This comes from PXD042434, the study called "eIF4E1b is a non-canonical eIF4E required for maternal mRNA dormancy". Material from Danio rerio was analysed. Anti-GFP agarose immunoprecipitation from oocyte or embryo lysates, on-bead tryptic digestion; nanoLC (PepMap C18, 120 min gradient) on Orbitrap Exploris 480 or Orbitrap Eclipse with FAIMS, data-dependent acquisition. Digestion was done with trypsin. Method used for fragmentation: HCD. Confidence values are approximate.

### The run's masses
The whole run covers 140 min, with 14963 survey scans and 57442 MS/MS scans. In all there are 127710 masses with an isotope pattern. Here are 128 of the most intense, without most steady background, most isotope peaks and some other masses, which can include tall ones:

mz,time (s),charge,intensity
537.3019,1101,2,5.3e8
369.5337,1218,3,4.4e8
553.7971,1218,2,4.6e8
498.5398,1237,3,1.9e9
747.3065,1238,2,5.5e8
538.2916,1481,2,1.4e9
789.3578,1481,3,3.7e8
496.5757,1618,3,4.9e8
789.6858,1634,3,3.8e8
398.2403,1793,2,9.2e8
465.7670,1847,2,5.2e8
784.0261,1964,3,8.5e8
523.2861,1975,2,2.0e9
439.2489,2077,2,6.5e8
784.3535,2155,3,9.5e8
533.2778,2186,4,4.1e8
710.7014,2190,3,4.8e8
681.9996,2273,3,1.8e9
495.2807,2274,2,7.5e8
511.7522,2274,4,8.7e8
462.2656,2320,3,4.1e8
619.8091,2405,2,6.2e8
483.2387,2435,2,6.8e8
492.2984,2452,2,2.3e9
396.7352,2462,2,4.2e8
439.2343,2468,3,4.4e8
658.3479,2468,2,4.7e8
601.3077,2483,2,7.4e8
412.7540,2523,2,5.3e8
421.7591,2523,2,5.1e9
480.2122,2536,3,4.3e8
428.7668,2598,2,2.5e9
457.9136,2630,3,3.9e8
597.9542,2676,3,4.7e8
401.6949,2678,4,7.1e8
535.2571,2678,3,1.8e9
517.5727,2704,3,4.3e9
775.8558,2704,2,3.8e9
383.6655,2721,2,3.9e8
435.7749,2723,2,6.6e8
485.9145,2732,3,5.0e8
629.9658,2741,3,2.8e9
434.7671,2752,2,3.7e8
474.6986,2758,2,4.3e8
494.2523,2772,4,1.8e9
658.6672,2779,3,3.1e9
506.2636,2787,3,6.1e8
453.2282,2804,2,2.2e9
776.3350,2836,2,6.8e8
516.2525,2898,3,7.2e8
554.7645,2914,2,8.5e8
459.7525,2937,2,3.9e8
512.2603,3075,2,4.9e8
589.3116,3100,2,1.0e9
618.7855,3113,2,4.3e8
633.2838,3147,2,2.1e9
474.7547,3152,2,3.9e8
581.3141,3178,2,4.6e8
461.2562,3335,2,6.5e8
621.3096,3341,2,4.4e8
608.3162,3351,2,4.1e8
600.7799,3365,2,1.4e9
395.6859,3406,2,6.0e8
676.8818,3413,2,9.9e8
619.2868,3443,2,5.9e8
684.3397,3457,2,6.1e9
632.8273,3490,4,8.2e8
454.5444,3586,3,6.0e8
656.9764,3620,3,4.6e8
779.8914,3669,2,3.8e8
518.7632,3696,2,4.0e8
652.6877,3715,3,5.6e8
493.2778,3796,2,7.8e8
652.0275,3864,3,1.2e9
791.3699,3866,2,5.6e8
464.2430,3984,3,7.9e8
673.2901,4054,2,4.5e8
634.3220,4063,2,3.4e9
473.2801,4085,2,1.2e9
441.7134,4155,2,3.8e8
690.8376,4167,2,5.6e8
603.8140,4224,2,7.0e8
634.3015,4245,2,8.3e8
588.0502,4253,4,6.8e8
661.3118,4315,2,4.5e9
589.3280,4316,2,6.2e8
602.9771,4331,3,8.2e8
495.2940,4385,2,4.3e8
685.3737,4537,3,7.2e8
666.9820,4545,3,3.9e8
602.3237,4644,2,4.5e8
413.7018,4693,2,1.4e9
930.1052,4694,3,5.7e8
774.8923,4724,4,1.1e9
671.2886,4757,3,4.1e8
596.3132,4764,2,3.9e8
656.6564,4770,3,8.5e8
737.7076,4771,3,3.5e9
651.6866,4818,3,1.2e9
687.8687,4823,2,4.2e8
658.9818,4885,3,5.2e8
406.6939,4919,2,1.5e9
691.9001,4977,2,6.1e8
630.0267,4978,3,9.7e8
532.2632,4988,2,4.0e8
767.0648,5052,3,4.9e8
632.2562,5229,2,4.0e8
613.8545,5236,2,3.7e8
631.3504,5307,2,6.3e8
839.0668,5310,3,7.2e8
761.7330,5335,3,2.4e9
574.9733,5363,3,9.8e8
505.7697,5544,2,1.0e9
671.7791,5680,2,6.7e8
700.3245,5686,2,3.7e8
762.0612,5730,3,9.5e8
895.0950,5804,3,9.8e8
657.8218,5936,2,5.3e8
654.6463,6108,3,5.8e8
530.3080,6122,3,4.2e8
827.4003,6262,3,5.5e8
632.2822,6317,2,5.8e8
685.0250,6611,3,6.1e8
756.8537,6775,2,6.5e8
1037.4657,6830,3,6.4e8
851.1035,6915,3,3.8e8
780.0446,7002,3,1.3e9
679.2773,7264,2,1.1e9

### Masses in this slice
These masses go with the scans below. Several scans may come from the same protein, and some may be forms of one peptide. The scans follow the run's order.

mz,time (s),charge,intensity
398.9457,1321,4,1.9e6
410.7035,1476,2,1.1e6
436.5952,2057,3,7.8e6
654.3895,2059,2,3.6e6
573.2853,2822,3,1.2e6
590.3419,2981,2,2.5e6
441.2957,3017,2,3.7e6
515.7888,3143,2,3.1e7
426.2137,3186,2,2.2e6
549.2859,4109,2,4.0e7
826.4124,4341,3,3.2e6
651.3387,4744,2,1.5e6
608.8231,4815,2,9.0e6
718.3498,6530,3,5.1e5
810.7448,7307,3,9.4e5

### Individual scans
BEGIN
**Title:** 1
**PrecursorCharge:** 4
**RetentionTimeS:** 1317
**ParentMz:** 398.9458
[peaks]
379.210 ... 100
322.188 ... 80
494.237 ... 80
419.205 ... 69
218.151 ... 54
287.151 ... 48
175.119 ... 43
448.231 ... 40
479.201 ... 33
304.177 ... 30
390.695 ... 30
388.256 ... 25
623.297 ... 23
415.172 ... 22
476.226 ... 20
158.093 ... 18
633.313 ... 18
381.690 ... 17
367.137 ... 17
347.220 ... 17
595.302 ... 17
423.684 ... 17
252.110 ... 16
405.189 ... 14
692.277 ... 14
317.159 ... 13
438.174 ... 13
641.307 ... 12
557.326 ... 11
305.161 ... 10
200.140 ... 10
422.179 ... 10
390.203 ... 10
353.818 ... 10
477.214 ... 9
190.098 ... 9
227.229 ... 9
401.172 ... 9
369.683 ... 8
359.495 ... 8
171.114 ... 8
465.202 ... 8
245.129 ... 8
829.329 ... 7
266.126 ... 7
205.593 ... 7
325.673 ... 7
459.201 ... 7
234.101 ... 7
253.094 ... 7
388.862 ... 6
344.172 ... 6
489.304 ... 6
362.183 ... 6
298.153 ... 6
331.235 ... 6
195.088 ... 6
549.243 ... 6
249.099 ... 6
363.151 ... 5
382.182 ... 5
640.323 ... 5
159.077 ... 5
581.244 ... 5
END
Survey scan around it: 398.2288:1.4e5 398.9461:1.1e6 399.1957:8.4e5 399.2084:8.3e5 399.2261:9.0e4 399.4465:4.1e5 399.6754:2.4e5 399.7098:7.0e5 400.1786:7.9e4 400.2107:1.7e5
What each peak is: 218.151 is y2 +AK, 331.235 is y3 +I, 388.256 is y4 +G, 489.304 is y5 +T, 252.110 is b3 +GGH, 367.137 is b4 +D, 438.174 is b5 +A, 692.277 is b8 +GS[Dehydrated]Q, 829.329 is b9 +H, 415.172 is b9^2, 479.201 is b10^2 +Q, 200.140 is y2-18, 234.101 is b3-18
Best match: GGHDAGS[Dehydrated]QHQFTGIAK - 0.85

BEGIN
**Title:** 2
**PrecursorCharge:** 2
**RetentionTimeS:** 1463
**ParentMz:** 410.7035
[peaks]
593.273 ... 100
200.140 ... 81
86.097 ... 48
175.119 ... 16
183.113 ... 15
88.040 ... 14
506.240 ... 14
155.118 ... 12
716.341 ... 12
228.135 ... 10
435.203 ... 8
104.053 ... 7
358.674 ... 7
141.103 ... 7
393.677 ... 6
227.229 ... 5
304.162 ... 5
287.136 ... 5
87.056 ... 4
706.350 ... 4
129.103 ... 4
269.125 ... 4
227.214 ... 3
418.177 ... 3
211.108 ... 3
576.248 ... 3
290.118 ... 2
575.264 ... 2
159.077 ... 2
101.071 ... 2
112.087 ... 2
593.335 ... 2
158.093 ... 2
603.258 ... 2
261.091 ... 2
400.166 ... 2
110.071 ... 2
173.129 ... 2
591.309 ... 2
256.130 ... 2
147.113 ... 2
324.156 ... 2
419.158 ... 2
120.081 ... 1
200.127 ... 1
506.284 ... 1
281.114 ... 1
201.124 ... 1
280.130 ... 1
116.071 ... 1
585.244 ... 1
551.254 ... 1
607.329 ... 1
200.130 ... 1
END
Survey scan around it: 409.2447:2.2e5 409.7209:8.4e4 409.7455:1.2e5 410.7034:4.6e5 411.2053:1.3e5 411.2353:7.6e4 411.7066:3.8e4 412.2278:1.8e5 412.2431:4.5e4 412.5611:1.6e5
What each peak is: 175.119 is y1 +R, 304.162 is y2 +E, 435.203 is y3 +M, 506.240 is y4 +A, 593.273 is y5 +S, 706.350 is y6 +I, 228.135 is b2 +NI, 158.093 is y1-17, 287.136 is y2-17, 418.177 is y3-17, 575.264 is y5-18, 576.248 is y5-17, 211.108 is b2-17, 87.056 is a1, 200.140 is a2, 159.077 is int(SA), 173.129 is int(IS-28), 183.113 is int(IS-18), 201.124 is int(IS), 261.091 is int(ME), 290.118 is int(SAM), 419.158 is int(SAME), 86.097 is L/I immonium, 104.053 is M immonium, 112.087 is R-17 immonium
Best match: NISAMER - 0.99

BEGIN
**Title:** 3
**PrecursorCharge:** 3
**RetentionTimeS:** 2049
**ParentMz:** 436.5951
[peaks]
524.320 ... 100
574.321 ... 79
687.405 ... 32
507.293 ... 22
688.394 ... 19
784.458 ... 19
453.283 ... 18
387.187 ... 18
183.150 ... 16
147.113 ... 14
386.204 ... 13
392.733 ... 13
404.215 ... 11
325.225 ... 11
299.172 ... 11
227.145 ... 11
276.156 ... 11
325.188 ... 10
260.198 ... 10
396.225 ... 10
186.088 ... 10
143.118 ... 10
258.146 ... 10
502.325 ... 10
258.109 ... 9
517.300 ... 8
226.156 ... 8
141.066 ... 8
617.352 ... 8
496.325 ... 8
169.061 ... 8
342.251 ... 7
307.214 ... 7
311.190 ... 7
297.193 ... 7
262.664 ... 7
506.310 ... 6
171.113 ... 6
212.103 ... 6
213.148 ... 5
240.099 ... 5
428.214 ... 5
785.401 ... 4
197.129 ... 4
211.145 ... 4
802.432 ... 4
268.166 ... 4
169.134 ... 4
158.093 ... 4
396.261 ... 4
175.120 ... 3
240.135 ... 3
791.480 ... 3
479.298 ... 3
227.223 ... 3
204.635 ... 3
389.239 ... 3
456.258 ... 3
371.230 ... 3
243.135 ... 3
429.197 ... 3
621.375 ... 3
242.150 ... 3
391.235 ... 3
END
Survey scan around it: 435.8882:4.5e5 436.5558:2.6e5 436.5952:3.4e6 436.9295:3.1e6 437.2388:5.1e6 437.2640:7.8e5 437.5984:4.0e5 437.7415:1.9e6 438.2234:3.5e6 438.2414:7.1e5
What each peak is: 147.113 is y1 +K, 276.156 is y2 +E, 404.215 is y3 +Q, 517.300 is y4 +L, 574.321 is y5 +G, 687.405 is y6 +L, 784.458 is y7 +P, 392.733 is y7^2, 226.156 is b2 +KP, 325.225 is b3 +V, 453.283 is b4 +Q, 227.145 is b4^2, 524.320 is b5 +A, 262.664 is b5^2, 621.375 is b6 +P, 311.190 is b6^2, 791.480 is b8 +LG, 258.146 is y2-18, 386.204 is y3-18, 387.187 is y3-17, 307.214 is b3-18, 506.310 is b5-18, 507.293 is b5-17, 496.325 is a5, 143.118 is int(LG-28), 169.134 is int(PV-28), 171.113 is int(LG), 183.150 is int(PL-28), 197.129 is int(PV), 211.145 is int(PL), 240.099 is int(QE-18), 242.150 is int(LQ), 258.109 is int(QE), 268.166 is int(PLG), 299.172 is int(VQA), 325.188 is int(PVQ), 396.225 is int(PVQA), 428.214 is int(GLQE)
Best match: KPVQAPLGLQEK - 0.99
Likely interfering peptide: ANADLELK, charge 2, m/z 437.24; its peaks: 186.088 is b2, 260.198 is y2, 389.239 is y3, 502.325 is y4, 617.352 is y5, 688.394 is y6, 802.432 is y7

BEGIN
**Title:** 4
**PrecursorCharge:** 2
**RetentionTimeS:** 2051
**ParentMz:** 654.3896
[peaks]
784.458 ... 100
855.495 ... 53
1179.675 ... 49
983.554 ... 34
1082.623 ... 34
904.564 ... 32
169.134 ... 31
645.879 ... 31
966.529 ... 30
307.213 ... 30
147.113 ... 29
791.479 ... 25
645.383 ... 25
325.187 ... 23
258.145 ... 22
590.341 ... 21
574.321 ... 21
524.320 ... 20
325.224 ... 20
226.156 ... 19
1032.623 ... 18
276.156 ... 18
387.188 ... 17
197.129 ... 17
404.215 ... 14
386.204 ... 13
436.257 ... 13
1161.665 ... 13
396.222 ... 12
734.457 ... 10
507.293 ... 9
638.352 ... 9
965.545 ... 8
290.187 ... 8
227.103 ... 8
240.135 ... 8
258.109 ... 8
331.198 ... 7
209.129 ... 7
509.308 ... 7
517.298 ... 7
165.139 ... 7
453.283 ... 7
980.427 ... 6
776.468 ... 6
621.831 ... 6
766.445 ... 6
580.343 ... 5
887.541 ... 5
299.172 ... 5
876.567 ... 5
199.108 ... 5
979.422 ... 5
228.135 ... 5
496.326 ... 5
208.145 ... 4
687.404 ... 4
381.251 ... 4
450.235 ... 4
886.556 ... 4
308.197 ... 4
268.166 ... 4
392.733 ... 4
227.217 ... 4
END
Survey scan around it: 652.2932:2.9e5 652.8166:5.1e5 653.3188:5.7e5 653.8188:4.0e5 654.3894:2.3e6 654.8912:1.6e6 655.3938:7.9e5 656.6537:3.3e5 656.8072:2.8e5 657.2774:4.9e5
Same neutral mass as scan 3, at another charge and at about the same time. The peaks in common include scan 3's y1, y2, y3, y4, y5, y6, y7 and y7^2.
What each peak is: 147.113 is y1 +K, 276.156 is y2 +E, 404.215 is y3 +Q, 517.298 is y4 +L, 574.321 is y5 +G, 687.404 is y6 +L, 784.458 is y7 +P, 392.733 is y7^2, 855.495 is y8 +A, 983.554 is y9 +Q, 1082.623 is y10 +V, 1179.675 is y11 +P, 590.341 is y11^2, 226.156 is b2 +KP, 325.224 is b3 +V, 453.283 is b4 +Q, 524.320 is b5 +A, 734.457 is b7 +PL, 791.479 is b8 +G, 904.564 is b9 +L, 1032.623 is b10 +Q, 1161.665 is b11 +E, 258.145 is y2-18, 386.204 is y3-18, 387.188 is y3-17, 766.445 is y7-18, 965.545 is y9-18, 966.529 is y9-17, 208.145 is b2-18, 209.129 is b2-17, 307.213 is b3-18, 308.197 is b3-17, 436.257 is b4-17, 507.293 is b5-17, 886.556 is b9-18, 887.541 is b9-17, 496.326 is a5, 876.567 is a9, 645.383 is prec-18^2, 645.879 is prec-17^2, 169.134 is int(PV-28), 197.129 is int(PV), 228.135 is int(VQ), 258.109 is int(QE), 268.166 is int(PLG), 299.172 is int(VQA), 325.187 is int(PVQ), 381.251 is int(PLGL), 396.222 is int(PVQA), 509.308 is int(PLGLQ), 638.352 is int(PLGLQE)
Best match: KPVQAPLGLQEK - 0.99

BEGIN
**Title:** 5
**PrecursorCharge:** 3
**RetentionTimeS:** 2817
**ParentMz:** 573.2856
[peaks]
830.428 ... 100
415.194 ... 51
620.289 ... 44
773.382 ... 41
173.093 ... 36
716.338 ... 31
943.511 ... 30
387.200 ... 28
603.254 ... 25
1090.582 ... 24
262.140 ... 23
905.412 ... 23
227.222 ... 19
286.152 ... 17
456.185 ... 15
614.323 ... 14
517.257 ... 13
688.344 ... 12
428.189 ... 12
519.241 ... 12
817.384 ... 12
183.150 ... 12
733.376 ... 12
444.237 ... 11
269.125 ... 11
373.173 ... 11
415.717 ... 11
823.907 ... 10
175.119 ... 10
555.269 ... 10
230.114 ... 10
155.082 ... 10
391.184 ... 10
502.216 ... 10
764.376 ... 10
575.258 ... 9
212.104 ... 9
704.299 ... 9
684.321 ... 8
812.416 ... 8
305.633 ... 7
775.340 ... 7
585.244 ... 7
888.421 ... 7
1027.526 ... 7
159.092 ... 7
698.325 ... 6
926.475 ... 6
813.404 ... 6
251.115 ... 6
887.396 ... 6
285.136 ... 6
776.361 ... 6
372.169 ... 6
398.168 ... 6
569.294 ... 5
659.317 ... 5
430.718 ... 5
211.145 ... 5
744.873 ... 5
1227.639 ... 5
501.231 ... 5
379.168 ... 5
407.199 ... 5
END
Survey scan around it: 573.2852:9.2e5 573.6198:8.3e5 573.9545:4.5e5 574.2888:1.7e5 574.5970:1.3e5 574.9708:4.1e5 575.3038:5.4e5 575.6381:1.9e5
What each peak is: 262.140 is y2 +DK, 391.184 is y3 +E, 519.241 is y4 +Q, 620.289 is y5 +T, 733.376 is y6 +I, 830.428 is y7 +P, 415.717 is y7^2, 943.511 is y8 +L, 1090.582 is y9 +F, 1227.639 is y10 +H, 614.323 is y10^2, 744.873 is y13^2 +SSS, 773.382 is y14^2 +G, 823.907 is y15^2 +T, 173.093 is b2 +AT, 230.114 is b3 +G, 775.340 is b8, 888.421 is b9 +L, 373.173 is y3-18, 501.231 is y4-18, 502.216 is y4-17, 812.416 is y7-18, 813.404 is y7-17, 764.376 is y14-18^2, 155.082 is b2-18, 212.104 is b3-18, 305.633 is b7-18^2, 379.168 is b8-18^2, 183.150 is int(LP-28), 211.145 is int(LP), 285.136 is int(HF), 372.169 is int(SHF), 569.294 is int(PITQE), 684.321 is int(PITQED)
Best match: ATGSSSHFLPITQEDK - 0.99

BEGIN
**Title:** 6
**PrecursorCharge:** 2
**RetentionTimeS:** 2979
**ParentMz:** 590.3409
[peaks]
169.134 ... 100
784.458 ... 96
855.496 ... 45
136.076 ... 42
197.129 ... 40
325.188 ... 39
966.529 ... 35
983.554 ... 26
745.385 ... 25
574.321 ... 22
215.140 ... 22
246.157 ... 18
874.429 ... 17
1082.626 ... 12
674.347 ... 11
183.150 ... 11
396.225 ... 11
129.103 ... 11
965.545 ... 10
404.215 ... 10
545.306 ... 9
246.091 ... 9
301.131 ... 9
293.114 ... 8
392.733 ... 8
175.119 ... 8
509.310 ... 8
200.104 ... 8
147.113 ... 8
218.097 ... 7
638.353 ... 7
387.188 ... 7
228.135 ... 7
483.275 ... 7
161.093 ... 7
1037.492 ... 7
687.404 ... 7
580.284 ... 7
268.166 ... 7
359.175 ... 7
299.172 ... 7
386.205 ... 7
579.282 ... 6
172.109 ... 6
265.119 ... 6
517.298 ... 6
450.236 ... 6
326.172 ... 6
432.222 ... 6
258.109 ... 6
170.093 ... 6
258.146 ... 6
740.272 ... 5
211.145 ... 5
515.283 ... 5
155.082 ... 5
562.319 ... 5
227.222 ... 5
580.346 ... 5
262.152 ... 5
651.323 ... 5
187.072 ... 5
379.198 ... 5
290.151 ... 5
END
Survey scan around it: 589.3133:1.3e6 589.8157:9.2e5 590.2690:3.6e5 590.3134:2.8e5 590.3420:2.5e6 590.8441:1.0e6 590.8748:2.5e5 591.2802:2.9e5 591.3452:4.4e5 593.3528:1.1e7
Compared with scan 3, the neutral mass is about 128.10 Da lighter. Recurring here: scan 3's y1, y3, y4, y5, y6, y7 and y7^2. Moved by the same mass: that scan's b3 to 197.129 (b2 here), b4 to 325.188 (b3 here), b5 to 396.225 (b4 here).
What each peak is: 147.113 is y1 +K, 404.215 is y3 +QE, 517.298 is y4 +L, 574.321 is y5 +G, 687.404 is y6 +L, 784.458 is y7 +P, 392.733 is y7^2, 855.496 is y8 +A, 983.554 is y9 +Q, 1082.626 is y10 +V, 197.129 is b2 +PV, 325.188 is b3 +Q, 396.225 is b4 +A, 129.103 is y1-18, 258.146 is y2-18, 386.205 is y3-18, 387.188 is y3-17, 965.545 is y9-18, 966.529 is y9-17, 483.275 is y9-18^2, 379.198 is b4-17, 169.134 is a2, 172.109 is int(QA-28), 183.150 is int(PL-28), 200.104 is int(QA), 211.145 is int(PL), 228.135 is int(VQ), 258.109 is int(QE), 268.166 is int(PLG), 299.172 is int(VQA), 509.310 is int(PLGLQ), 638.353 is int(PLGLQE)
Best match: PVQAPLGLQEK - 0.99

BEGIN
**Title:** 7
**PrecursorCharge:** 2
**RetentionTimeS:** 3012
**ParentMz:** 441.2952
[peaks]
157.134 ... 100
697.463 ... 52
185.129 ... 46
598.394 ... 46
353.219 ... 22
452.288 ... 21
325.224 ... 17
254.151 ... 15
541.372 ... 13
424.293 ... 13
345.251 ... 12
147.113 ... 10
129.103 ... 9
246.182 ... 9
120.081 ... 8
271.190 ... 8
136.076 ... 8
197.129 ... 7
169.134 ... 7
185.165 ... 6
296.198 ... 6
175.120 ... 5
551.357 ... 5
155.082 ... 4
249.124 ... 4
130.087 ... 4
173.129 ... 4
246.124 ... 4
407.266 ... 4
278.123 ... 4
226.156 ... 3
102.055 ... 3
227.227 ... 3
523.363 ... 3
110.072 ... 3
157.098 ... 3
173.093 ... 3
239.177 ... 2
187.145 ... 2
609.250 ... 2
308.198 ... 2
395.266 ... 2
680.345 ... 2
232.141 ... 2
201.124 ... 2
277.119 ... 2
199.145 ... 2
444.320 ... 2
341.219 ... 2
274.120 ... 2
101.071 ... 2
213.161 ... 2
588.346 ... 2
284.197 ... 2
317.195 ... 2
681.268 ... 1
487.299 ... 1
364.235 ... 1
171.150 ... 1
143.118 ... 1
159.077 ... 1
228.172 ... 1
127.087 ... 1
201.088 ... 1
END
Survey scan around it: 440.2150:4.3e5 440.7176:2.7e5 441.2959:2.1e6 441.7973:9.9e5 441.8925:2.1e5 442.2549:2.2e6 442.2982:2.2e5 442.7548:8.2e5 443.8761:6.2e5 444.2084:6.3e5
What each peak is: 147.113 is y1 +K, 246.182 is y2 +V, 345.251 is y3 +V, 444.320 is y4 +V, 541.372 is y5 +P, 271.190 is y5^2, 598.394 is y6 +G, 697.463 is y7 +V, 185.129 is b2 +AL, 284.197 is b3 +V, 341.219 is b4 +G, 129.103 is y1-18, 130.087 is y1-17, 228.172 is y2-18, 157.134 is a2, 127.087 is int(GP-28), 155.082 is int(GP), 157.098 is int(VG), 169.134 is int(PV-28), 171.150 is int(VV-28), 185.165 is int(LV-28), 197.129 is int(PV), 199.145 is int(VV), 213.161 is int(LV), 254.151 is int(VGP), 296.198 is int(PVV), 353.219 is int(VGPV), 395.266 is int(PVVV)
Best match: ALVGPVVVK - 0.99

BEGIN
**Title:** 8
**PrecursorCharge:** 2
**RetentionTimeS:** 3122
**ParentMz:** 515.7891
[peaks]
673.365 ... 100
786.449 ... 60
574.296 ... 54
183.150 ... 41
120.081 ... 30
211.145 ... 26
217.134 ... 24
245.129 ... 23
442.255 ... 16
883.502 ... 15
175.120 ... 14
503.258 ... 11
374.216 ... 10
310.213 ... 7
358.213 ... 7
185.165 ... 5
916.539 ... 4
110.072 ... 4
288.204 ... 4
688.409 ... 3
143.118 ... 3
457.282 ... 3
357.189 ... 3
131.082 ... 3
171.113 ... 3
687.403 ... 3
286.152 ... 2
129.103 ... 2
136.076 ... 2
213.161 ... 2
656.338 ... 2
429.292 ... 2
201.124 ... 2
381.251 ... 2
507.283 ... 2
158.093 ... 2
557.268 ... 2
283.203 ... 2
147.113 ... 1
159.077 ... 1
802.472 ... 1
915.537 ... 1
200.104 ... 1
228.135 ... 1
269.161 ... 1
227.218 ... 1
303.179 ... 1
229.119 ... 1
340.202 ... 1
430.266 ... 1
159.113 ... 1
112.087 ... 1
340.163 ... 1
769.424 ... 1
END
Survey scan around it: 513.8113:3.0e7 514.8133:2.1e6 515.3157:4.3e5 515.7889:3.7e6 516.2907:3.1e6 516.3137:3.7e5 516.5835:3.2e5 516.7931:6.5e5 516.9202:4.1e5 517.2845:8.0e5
What each peak is: 175.120 is y1 +R, 303.179 is y2 +Q, 374.216 is y3 +A, 503.258 is y4 +E, 574.296 is y5 +A, 673.365 is y6 +V, 786.449 is y7 +I, 883.502 is y8 +P, 442.255 is y8^2, 245.129 is b2 +FP, 358.213 is b3 +I, 457.282 is b4 +V, 158.093 is y1-17, 286.152 is y2-17, 357.189 is y3-17, 557.268 is y5-17, 656.338 is y6-17, 769.424 is y7-17, 340.202 is b3-18, 217.134 is a2, 143.118 is int(VA-28), 171.113 is int(VA), 183.150 is int(PI-28), 185.165 is int(IV-28), 200.104 is int(AQ), 211.145 is int(PI), 213.161 is int(IV), 310.213 is int(PIV), 381.251 is int(PIVA), 112.087 is R-17 immonium, 120.081 is F immonium
Best match: FPIVAEAQR - 0.99

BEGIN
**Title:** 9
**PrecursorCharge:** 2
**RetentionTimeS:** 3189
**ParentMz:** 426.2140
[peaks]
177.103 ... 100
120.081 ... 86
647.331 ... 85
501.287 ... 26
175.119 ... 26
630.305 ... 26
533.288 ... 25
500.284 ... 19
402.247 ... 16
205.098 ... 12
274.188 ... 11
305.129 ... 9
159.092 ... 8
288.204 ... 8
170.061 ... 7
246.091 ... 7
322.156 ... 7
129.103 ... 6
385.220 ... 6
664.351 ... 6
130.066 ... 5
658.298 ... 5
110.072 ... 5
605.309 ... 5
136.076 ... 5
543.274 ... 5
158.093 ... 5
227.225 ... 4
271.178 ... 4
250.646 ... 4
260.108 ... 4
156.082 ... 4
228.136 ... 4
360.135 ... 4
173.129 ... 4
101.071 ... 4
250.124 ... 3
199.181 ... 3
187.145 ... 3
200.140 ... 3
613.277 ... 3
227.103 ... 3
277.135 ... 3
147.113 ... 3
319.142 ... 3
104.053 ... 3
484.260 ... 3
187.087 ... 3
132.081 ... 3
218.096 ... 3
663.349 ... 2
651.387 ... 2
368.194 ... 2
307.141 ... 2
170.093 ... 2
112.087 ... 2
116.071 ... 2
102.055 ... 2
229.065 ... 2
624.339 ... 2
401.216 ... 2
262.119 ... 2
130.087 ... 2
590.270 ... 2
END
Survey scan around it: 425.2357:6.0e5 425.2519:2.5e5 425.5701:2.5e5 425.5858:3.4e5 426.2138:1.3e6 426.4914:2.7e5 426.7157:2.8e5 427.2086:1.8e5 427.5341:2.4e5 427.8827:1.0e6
What each peak is: 175.119 is y1 +R, 288.204 is y2 +L, 402.247 is y3 +N, 533.288 is y4 +M, 647.331 is y5 +N, 205.098 is b2 +GF, 319.142 is b3 +N, 158.093 is y1-17, 271.178 is y2-17, 385.220 is y3-17, 630.305 is y5-17, 187.087 is b2-18, 177.103 is a2, 200.140 is int(NL-28), 218.096 is int(NM-28), 228.136 is int(NL), 246.091 is int(NM), 262.119 is int(FN), 360.135 is int(NMN), 104.053 is M immonium, 112.087 is R-17 immonium, 120.081 is F immonium
Best match: GFNMNLR - 0.98

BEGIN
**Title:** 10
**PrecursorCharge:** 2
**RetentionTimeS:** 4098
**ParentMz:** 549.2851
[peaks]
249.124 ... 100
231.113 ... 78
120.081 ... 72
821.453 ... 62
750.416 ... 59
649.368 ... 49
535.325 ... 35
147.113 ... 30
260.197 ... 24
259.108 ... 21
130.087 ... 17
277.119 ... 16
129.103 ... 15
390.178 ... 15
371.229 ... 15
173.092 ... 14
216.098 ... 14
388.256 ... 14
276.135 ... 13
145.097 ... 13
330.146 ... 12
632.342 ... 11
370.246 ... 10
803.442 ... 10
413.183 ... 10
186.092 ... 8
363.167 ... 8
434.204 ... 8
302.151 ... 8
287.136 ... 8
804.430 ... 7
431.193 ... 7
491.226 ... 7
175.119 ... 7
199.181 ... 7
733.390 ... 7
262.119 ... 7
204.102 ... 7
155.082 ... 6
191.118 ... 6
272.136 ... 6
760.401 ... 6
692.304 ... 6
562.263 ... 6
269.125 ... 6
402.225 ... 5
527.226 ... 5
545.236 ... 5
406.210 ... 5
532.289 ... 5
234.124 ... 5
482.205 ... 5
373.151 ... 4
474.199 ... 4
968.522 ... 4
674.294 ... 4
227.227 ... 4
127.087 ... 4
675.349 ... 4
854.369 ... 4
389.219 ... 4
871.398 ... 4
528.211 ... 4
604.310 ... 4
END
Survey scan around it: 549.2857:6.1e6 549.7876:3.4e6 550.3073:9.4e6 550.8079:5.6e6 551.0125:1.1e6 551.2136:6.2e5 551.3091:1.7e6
What each peak is: 147.113 is y1 +K, 260.197 is y2 +L, 388.256 is y3 +Q, 535.325 is y4 +F, 649.368 is y5 +N, 750.416 is y6 +T, 821.453 is y7 +A, 968.522 is y8 +F, 277.119 is b2 +EF, 129.103 is y1-18, 130.087 is y1-17, 370.246 is y3-18, 371.229 is y3-17, 632.342 is y5-17, 733.390 is y6-17, 803.442 is y7-18, 804.430 is y7-17, 402.225 is y7-18^2, 259.108 is b2-18, 330.146 is b3-18, 431.193 is b4-18, 545.236 is b5-18, 692.304 is b6-18, 249.124 is a2, 145.097 is int(AT-28), 155.082 is int(AT-18), 173.092 is int(AT), 216.098 is int(TN), 234.124 is int(NF-28), 262.119 is int(NF), 269.125 is int(ATN-18), 276.135 is int(FQ), 287.136 is int(ATN), 363.167 is int(TNF), 389.219 is int(FQL), 390.178 is int(NFQ), 434.204 is int(FATN), 491.226 is int(TNFQ), 120.081 is F immonium
Best match: EFATNFQLK - 0.99

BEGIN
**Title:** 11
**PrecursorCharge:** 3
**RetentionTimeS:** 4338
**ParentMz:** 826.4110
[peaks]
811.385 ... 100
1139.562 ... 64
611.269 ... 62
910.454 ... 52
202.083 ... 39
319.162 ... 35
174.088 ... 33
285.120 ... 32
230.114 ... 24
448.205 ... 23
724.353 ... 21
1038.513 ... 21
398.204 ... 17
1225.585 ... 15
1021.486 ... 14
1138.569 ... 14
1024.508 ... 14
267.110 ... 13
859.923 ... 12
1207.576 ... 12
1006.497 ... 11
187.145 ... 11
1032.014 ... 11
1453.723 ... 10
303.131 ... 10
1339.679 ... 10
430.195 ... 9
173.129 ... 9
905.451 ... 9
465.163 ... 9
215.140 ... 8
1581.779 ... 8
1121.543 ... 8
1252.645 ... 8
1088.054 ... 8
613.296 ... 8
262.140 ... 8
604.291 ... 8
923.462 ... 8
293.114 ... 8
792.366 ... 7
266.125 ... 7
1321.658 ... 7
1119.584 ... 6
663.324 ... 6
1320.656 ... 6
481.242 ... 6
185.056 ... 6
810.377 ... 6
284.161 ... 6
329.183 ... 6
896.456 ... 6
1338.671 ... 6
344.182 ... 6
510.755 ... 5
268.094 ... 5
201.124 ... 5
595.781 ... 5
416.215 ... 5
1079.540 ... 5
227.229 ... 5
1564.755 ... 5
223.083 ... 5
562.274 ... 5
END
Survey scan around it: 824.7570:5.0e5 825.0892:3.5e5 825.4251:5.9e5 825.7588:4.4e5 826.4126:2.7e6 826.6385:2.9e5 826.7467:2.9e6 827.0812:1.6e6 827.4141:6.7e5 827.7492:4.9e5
What each peak is: 262.140 is y2 +DK, 319.162 is y3 +G, 448.205 is y4 +E, 611.269 is y5 +Y, 724.353 is y6 +I, 811.385 is y7 +S, 910.454 is y8 +V, 1038.513 is y9 +Q, 1139.562 is y10 +T, 1252.645 is y11 +I, 1339.679 is y12 +S, 1453.723 is y13 +N, 1581.779 is y14 +Q, 859.923 is y15^2 +H, 1088.054 is y19^2, 202.083 is b2 +NS, 303.131 is b3 +T, 416.215 is b4 +L, 896.456 is b8, 1024.508 is b9 +Q, 1225.585 is b11 +NS, 613.296 is b11^2, 1338.671 is b12 +I, 430.195 is y4-18, 1021.486 is y9-17, 510.755 is y9-18^2, 1564.755 is y14-17, 1079.540 is y19-17^2, 185.056 is b2-17, 285.120 is b3-18, 398.204 is b4-18, 1006.497 is b9-18, 1207.576 is b11-18, 604.291 is b11-18^2, 1320.656 is b12-18, 174.088 is a2, 173.129 is int(SI-28), 187.145 is int(TL-28), 201.124 is int(SI), 215.140 is int(TL), 230.114 is int(TQ), 266.125 is int(HQ), 293.114 is int(YE), 329.183 is int(TQV), 344.182 is int(TLE), 465.163 is int(YEGD), 481.242 is int(ETLH), 1321.658 is b12-18 M+1
Best match: NSTLETLHQNSITQVSIYEGDK - 0.99

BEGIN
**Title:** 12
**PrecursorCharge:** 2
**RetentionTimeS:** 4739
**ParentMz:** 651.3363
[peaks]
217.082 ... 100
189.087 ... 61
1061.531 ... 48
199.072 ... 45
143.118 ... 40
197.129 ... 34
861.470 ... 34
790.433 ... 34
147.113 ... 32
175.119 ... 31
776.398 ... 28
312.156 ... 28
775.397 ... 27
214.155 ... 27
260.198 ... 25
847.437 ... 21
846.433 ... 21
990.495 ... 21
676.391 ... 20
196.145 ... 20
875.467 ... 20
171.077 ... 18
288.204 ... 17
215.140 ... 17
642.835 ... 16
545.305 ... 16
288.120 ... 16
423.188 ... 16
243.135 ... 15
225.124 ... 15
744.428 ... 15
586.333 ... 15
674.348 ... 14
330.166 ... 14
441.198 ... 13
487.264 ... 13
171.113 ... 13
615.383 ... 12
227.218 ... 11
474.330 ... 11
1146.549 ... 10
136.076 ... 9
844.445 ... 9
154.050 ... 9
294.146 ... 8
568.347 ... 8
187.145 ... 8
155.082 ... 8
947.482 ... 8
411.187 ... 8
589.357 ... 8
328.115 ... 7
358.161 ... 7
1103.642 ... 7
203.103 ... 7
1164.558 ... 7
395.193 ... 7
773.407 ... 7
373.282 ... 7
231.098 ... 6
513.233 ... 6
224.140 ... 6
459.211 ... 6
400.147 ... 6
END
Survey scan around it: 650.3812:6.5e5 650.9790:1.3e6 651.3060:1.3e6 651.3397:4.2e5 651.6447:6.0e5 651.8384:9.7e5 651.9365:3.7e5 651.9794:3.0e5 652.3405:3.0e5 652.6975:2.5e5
What each peak is: 147.113 is y1 +K, 260.198 is y2 +L, 373.282 is y3 +I, 474.330 is y4 +T, 589.357 is y5 +D, 676.391 is y6 +S, 790.433 is y7 +N, 861.470 is y8 +A, 225.124 is b2 +[Gln->pyro-Glu]-QL, 312.156 is b3 +S, 441.198 is b4 +E, 773.407 is y7-17, 844.445 is y8-17, 294.146 is b3-18, 423.188 is b4-18, 197.129 is a2, 288.120 is int(SEA), 330.166 is int(LSE)
Best match: [Gln->pyro-Glu]-QLSEANSDTILK - 0.99

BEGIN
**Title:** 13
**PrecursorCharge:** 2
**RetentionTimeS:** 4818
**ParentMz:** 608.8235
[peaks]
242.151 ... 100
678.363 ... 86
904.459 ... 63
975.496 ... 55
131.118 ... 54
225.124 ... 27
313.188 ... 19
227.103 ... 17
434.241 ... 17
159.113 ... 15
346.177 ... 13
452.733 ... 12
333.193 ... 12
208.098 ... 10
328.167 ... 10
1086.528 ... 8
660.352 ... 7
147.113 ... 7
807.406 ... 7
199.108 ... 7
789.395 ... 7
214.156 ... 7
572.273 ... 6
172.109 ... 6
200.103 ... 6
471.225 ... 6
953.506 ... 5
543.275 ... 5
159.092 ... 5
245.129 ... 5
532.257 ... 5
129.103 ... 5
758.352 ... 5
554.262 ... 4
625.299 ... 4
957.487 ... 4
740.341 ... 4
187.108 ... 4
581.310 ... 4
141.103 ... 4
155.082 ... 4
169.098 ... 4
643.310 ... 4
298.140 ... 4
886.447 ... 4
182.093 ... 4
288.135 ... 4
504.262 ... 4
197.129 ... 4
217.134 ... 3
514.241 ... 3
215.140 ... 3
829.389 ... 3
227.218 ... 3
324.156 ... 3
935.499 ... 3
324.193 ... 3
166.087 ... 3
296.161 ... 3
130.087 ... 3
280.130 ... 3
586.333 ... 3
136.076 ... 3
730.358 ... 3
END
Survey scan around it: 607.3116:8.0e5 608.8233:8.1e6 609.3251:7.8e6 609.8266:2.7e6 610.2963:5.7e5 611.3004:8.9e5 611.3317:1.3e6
What each peak is: 147.113 is y1 +K, 333.193 is y2 +W, 434.241 is y3 +T, 581.310 is y4 +F, 678.363 is y5 +P, 807.406 is y6 +E, 904.459 is y7 +P, 452.733 is y7^2, 975.496 is y8 +A, 242.151 is b2 +LQ, 313.188 is b3 +A, 129.103 is y1-18, 130.087 is y1-17, 660.352 is y5-18, 789.395 is y6-18, 886.447 is y7-18, 957.487 is y8-18, 1086.528 is y9-17, 543.275 is y9-18^2, 225.124 is b2-17, 296.161 is b3-17, 214.156 is a2, 141.103 is int(AP-28), 169.098 is int(AP), 172.109 is int(QA-28), 199.108 is int(PE-28), 200.103 is int(QA), 217.134 is int(PF-28), 227.103 is int(PE), 245.129 is int(PF), 280.130 is int(APE-18), 288.135 is int(TW), 298.140 is int(APE), 324.156 is int(PEP), 328.167 is int(PFT-18), 346.177 is int(PFT), 471.225 is int(PEPF), 532.257 is int(PFTW), 572.273 is int(PEPFT), 758.352 is int(PEPFTW), 159.092 is W immonium
Best match: LQAPEPFTWK - 0.99

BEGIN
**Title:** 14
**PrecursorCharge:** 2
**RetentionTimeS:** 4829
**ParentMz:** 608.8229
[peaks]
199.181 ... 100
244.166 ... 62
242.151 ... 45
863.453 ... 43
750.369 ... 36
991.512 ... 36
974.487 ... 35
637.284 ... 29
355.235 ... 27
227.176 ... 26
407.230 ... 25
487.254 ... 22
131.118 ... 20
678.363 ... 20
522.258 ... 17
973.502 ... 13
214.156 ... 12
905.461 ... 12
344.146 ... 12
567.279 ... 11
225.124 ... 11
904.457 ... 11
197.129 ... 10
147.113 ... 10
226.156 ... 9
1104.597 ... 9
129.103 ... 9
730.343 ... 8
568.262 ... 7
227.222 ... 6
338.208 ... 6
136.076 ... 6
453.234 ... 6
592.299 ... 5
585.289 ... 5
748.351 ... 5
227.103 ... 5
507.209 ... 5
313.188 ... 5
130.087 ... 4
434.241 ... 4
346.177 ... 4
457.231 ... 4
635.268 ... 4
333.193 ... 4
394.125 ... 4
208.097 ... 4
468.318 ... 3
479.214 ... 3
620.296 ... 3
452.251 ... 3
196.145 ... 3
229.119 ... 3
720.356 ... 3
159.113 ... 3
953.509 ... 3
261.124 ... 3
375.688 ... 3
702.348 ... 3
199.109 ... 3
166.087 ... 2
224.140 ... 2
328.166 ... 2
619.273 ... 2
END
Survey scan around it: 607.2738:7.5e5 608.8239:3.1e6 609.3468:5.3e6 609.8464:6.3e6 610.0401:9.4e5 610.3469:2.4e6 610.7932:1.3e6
The same precursor as scan 13 and at about the same time. Recurring here: that scan's b2, b3, y1, y2, y3, y5 and y7.
What each peak is: 147.113 is y1 +K, 333.193 is y2 +W, 434.241 is y3 +T, 678.363 is y5 +PF, 904.457 is y7 +PE, 242.151 is b2 +LQ, 313.188 is b3 +A, 129.103 is y1-18, 130.087 is y1-17, 224.140 is b2-18, 225.124 is b2-17, 522.258 is b5-17, 214.156 is a2, 905.461 is y7 M+1
Best match: LQAPEPFTWK - 0.99

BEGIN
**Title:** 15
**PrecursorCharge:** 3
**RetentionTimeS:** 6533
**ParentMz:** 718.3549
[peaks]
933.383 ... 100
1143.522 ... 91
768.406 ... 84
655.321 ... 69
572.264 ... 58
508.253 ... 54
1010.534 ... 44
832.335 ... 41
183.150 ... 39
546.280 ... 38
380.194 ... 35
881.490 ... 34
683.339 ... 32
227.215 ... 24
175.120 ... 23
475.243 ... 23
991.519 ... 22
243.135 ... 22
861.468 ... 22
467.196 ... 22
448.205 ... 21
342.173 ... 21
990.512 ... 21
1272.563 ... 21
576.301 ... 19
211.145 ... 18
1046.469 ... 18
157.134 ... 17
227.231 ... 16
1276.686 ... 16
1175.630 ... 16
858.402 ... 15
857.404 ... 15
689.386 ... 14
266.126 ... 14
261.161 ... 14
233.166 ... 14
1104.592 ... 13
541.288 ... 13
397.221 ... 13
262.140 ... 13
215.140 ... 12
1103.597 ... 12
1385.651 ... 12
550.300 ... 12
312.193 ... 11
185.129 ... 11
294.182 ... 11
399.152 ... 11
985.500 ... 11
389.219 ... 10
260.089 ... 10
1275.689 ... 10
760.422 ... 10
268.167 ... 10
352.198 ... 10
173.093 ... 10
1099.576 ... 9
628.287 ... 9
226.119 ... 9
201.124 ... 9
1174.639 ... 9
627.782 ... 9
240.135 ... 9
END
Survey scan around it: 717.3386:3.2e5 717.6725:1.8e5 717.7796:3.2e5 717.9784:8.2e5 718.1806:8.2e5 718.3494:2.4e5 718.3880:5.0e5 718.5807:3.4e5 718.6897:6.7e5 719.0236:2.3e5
What each peak is: 175.120 is y1 +R, 475.243 is y3 +WN, 546.280 is y4 +A, 683.339 is y5 +H, 342.173 is y5^2, 832.335 is y6 +C[+45.9877], 933.383 is y7 +T, 467.196 is y7^2, 1046.469 is y8 +I, 1143.522 is y9 +P, 572.264 is y9^2, 1272.563 is y10 +E, 1385.651 is y11 +L, 243.135 is b2 +[+42.0106]-SL, 380.194 is b3 +H, 508.253 is b4 +Q, 655.321 is b5 +F, 768.406 is b6 +L, 881.490 is b7 +L, 1010.534 is b8 +E, 627.782 is y10-18^2, 215.140 is a2, 352.198 is a3, 183.150 is int(PI-28), 211.145 is int(PI), 233.166 is int(FL-28), 261.161 is int(FL), 266.126 is int(HQ), 294.182 is int(PIT-18), 312.193 is int(PIT), 389.219 is int(QFL), 628.287 is y10-18^2 M+1
Best match: [+42.0106]-SLHQFLLEPITC[+45.9877]HAWNR - 0.90

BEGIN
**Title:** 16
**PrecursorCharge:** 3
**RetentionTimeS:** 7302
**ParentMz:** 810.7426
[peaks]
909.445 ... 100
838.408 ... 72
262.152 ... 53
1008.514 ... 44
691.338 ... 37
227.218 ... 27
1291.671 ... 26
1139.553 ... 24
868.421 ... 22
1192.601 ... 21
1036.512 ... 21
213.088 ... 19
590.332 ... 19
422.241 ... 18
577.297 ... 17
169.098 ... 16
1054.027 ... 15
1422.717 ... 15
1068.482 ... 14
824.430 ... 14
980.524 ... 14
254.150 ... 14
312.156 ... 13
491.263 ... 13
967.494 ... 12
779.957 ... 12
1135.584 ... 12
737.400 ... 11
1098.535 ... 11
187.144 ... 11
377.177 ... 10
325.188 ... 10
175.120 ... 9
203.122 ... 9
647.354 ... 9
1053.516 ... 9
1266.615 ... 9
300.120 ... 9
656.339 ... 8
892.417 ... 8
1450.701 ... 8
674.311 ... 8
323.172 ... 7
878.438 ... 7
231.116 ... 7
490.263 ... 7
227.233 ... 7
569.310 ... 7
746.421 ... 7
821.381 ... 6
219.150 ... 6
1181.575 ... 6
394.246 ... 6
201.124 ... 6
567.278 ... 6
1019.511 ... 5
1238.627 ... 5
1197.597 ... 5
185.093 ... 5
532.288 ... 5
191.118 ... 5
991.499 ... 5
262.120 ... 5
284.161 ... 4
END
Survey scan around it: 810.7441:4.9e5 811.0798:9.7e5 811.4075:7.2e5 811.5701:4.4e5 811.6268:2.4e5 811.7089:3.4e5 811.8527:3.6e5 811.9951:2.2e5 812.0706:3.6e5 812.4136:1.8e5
What each peak is: 175.120 is y1 +R, 262.152 is y2 +S, 377.177 is y3 +D, 490.263 is y4 +L, 577.297 is y5 +S, 691.338 is y6 +N, 838.408 is y7 +F, 909.445 is y8 +A, 1008.514 is y9 +V, 1139.553 is y10 +M, 1238.627 is y11 +V, 1450.701 is y13 +PD, 1053.516 is y20^2, 254.150 is b3 +GVP, 325.188 is b4 +A, 422.241 is b5 +P, 647.354 is b8 +PGA, 746.421 is b9 +V, 980.524 is b11 +FS, 1192.601 is b13 +PD, 1291.671 is b14 +V, 1422.717 is b15 +M, 674.311 is y6-17, 821.381 is y7-17, 892.417 is y8-17, 394.246 is a5, 169.098 is int(PA), 185.093 is int(SP), 201.124 is int(SL), 203.122 is int(VM-28), 213.088 is int(PD), 231.116 is int(VM), 262.120 is int(FN), 300.120 is int(SPD), 312.156 is int(PDV), 323.172 is int(APPG), 491.263 is int(PAPPGA), 569.310 is int(PPGAVF), 1054.027 is y20^2 M+1
Best match: GVPAPPGAVFSPDVMVAFNSLDSR - 0.99

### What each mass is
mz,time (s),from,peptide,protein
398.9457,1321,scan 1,GGHDAGS[Dehydrated]QHQFTGIAK,pkd2l1
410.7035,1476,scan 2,NISAMER,arpc1a
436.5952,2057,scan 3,KPVQAPLGLQEK,zp3.2
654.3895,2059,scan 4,KPVQAPLGLQEK,zp3.2
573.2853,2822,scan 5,ATGSSSHFLPITQEDK,zp3.2
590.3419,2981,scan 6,PVQAPLGLQEK,zp3.2
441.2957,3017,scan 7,ALVGPVVVK,zp3.2
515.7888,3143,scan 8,FPIVAEAQR,zp3.2
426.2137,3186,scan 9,GFNMNLR,zp3.2
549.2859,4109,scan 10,EFATNFQLK,zp3.2
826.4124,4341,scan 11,NSTLETLHQNSITQVSIYEGDK,arpc1a
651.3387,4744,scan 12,[Gln->pyro-Glu]-QLSEANSDTILK,atp5mea
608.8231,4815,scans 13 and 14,LQAPEPFTWK,zp3.2
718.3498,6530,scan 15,[+42.0106]-SLHQFLLEPITC[+45.9877]HAWNR,arpc1a
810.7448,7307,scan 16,GVPAPPGAVFSPDVMVAFNSLDSR,zp3.2

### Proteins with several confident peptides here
- Scans 2, 11 and 15: 3 peptides of Actin-related protein 2/3 complex subunit (arpc1a, Q7ZUQ0). These scans cover residues 2-18, 296-302 and 316-337 of its 370 residues.
- Scans 3, 4, 5, 6, 7, 8, 9, 10, 13, 14 and 16: 9 peptides of Zona pellucida sperm-binding protein 3 (zp3.2, F1QIH9). These scans cover residues 33-75, 78-105, 315-330 and 413-421 of its 428 residues.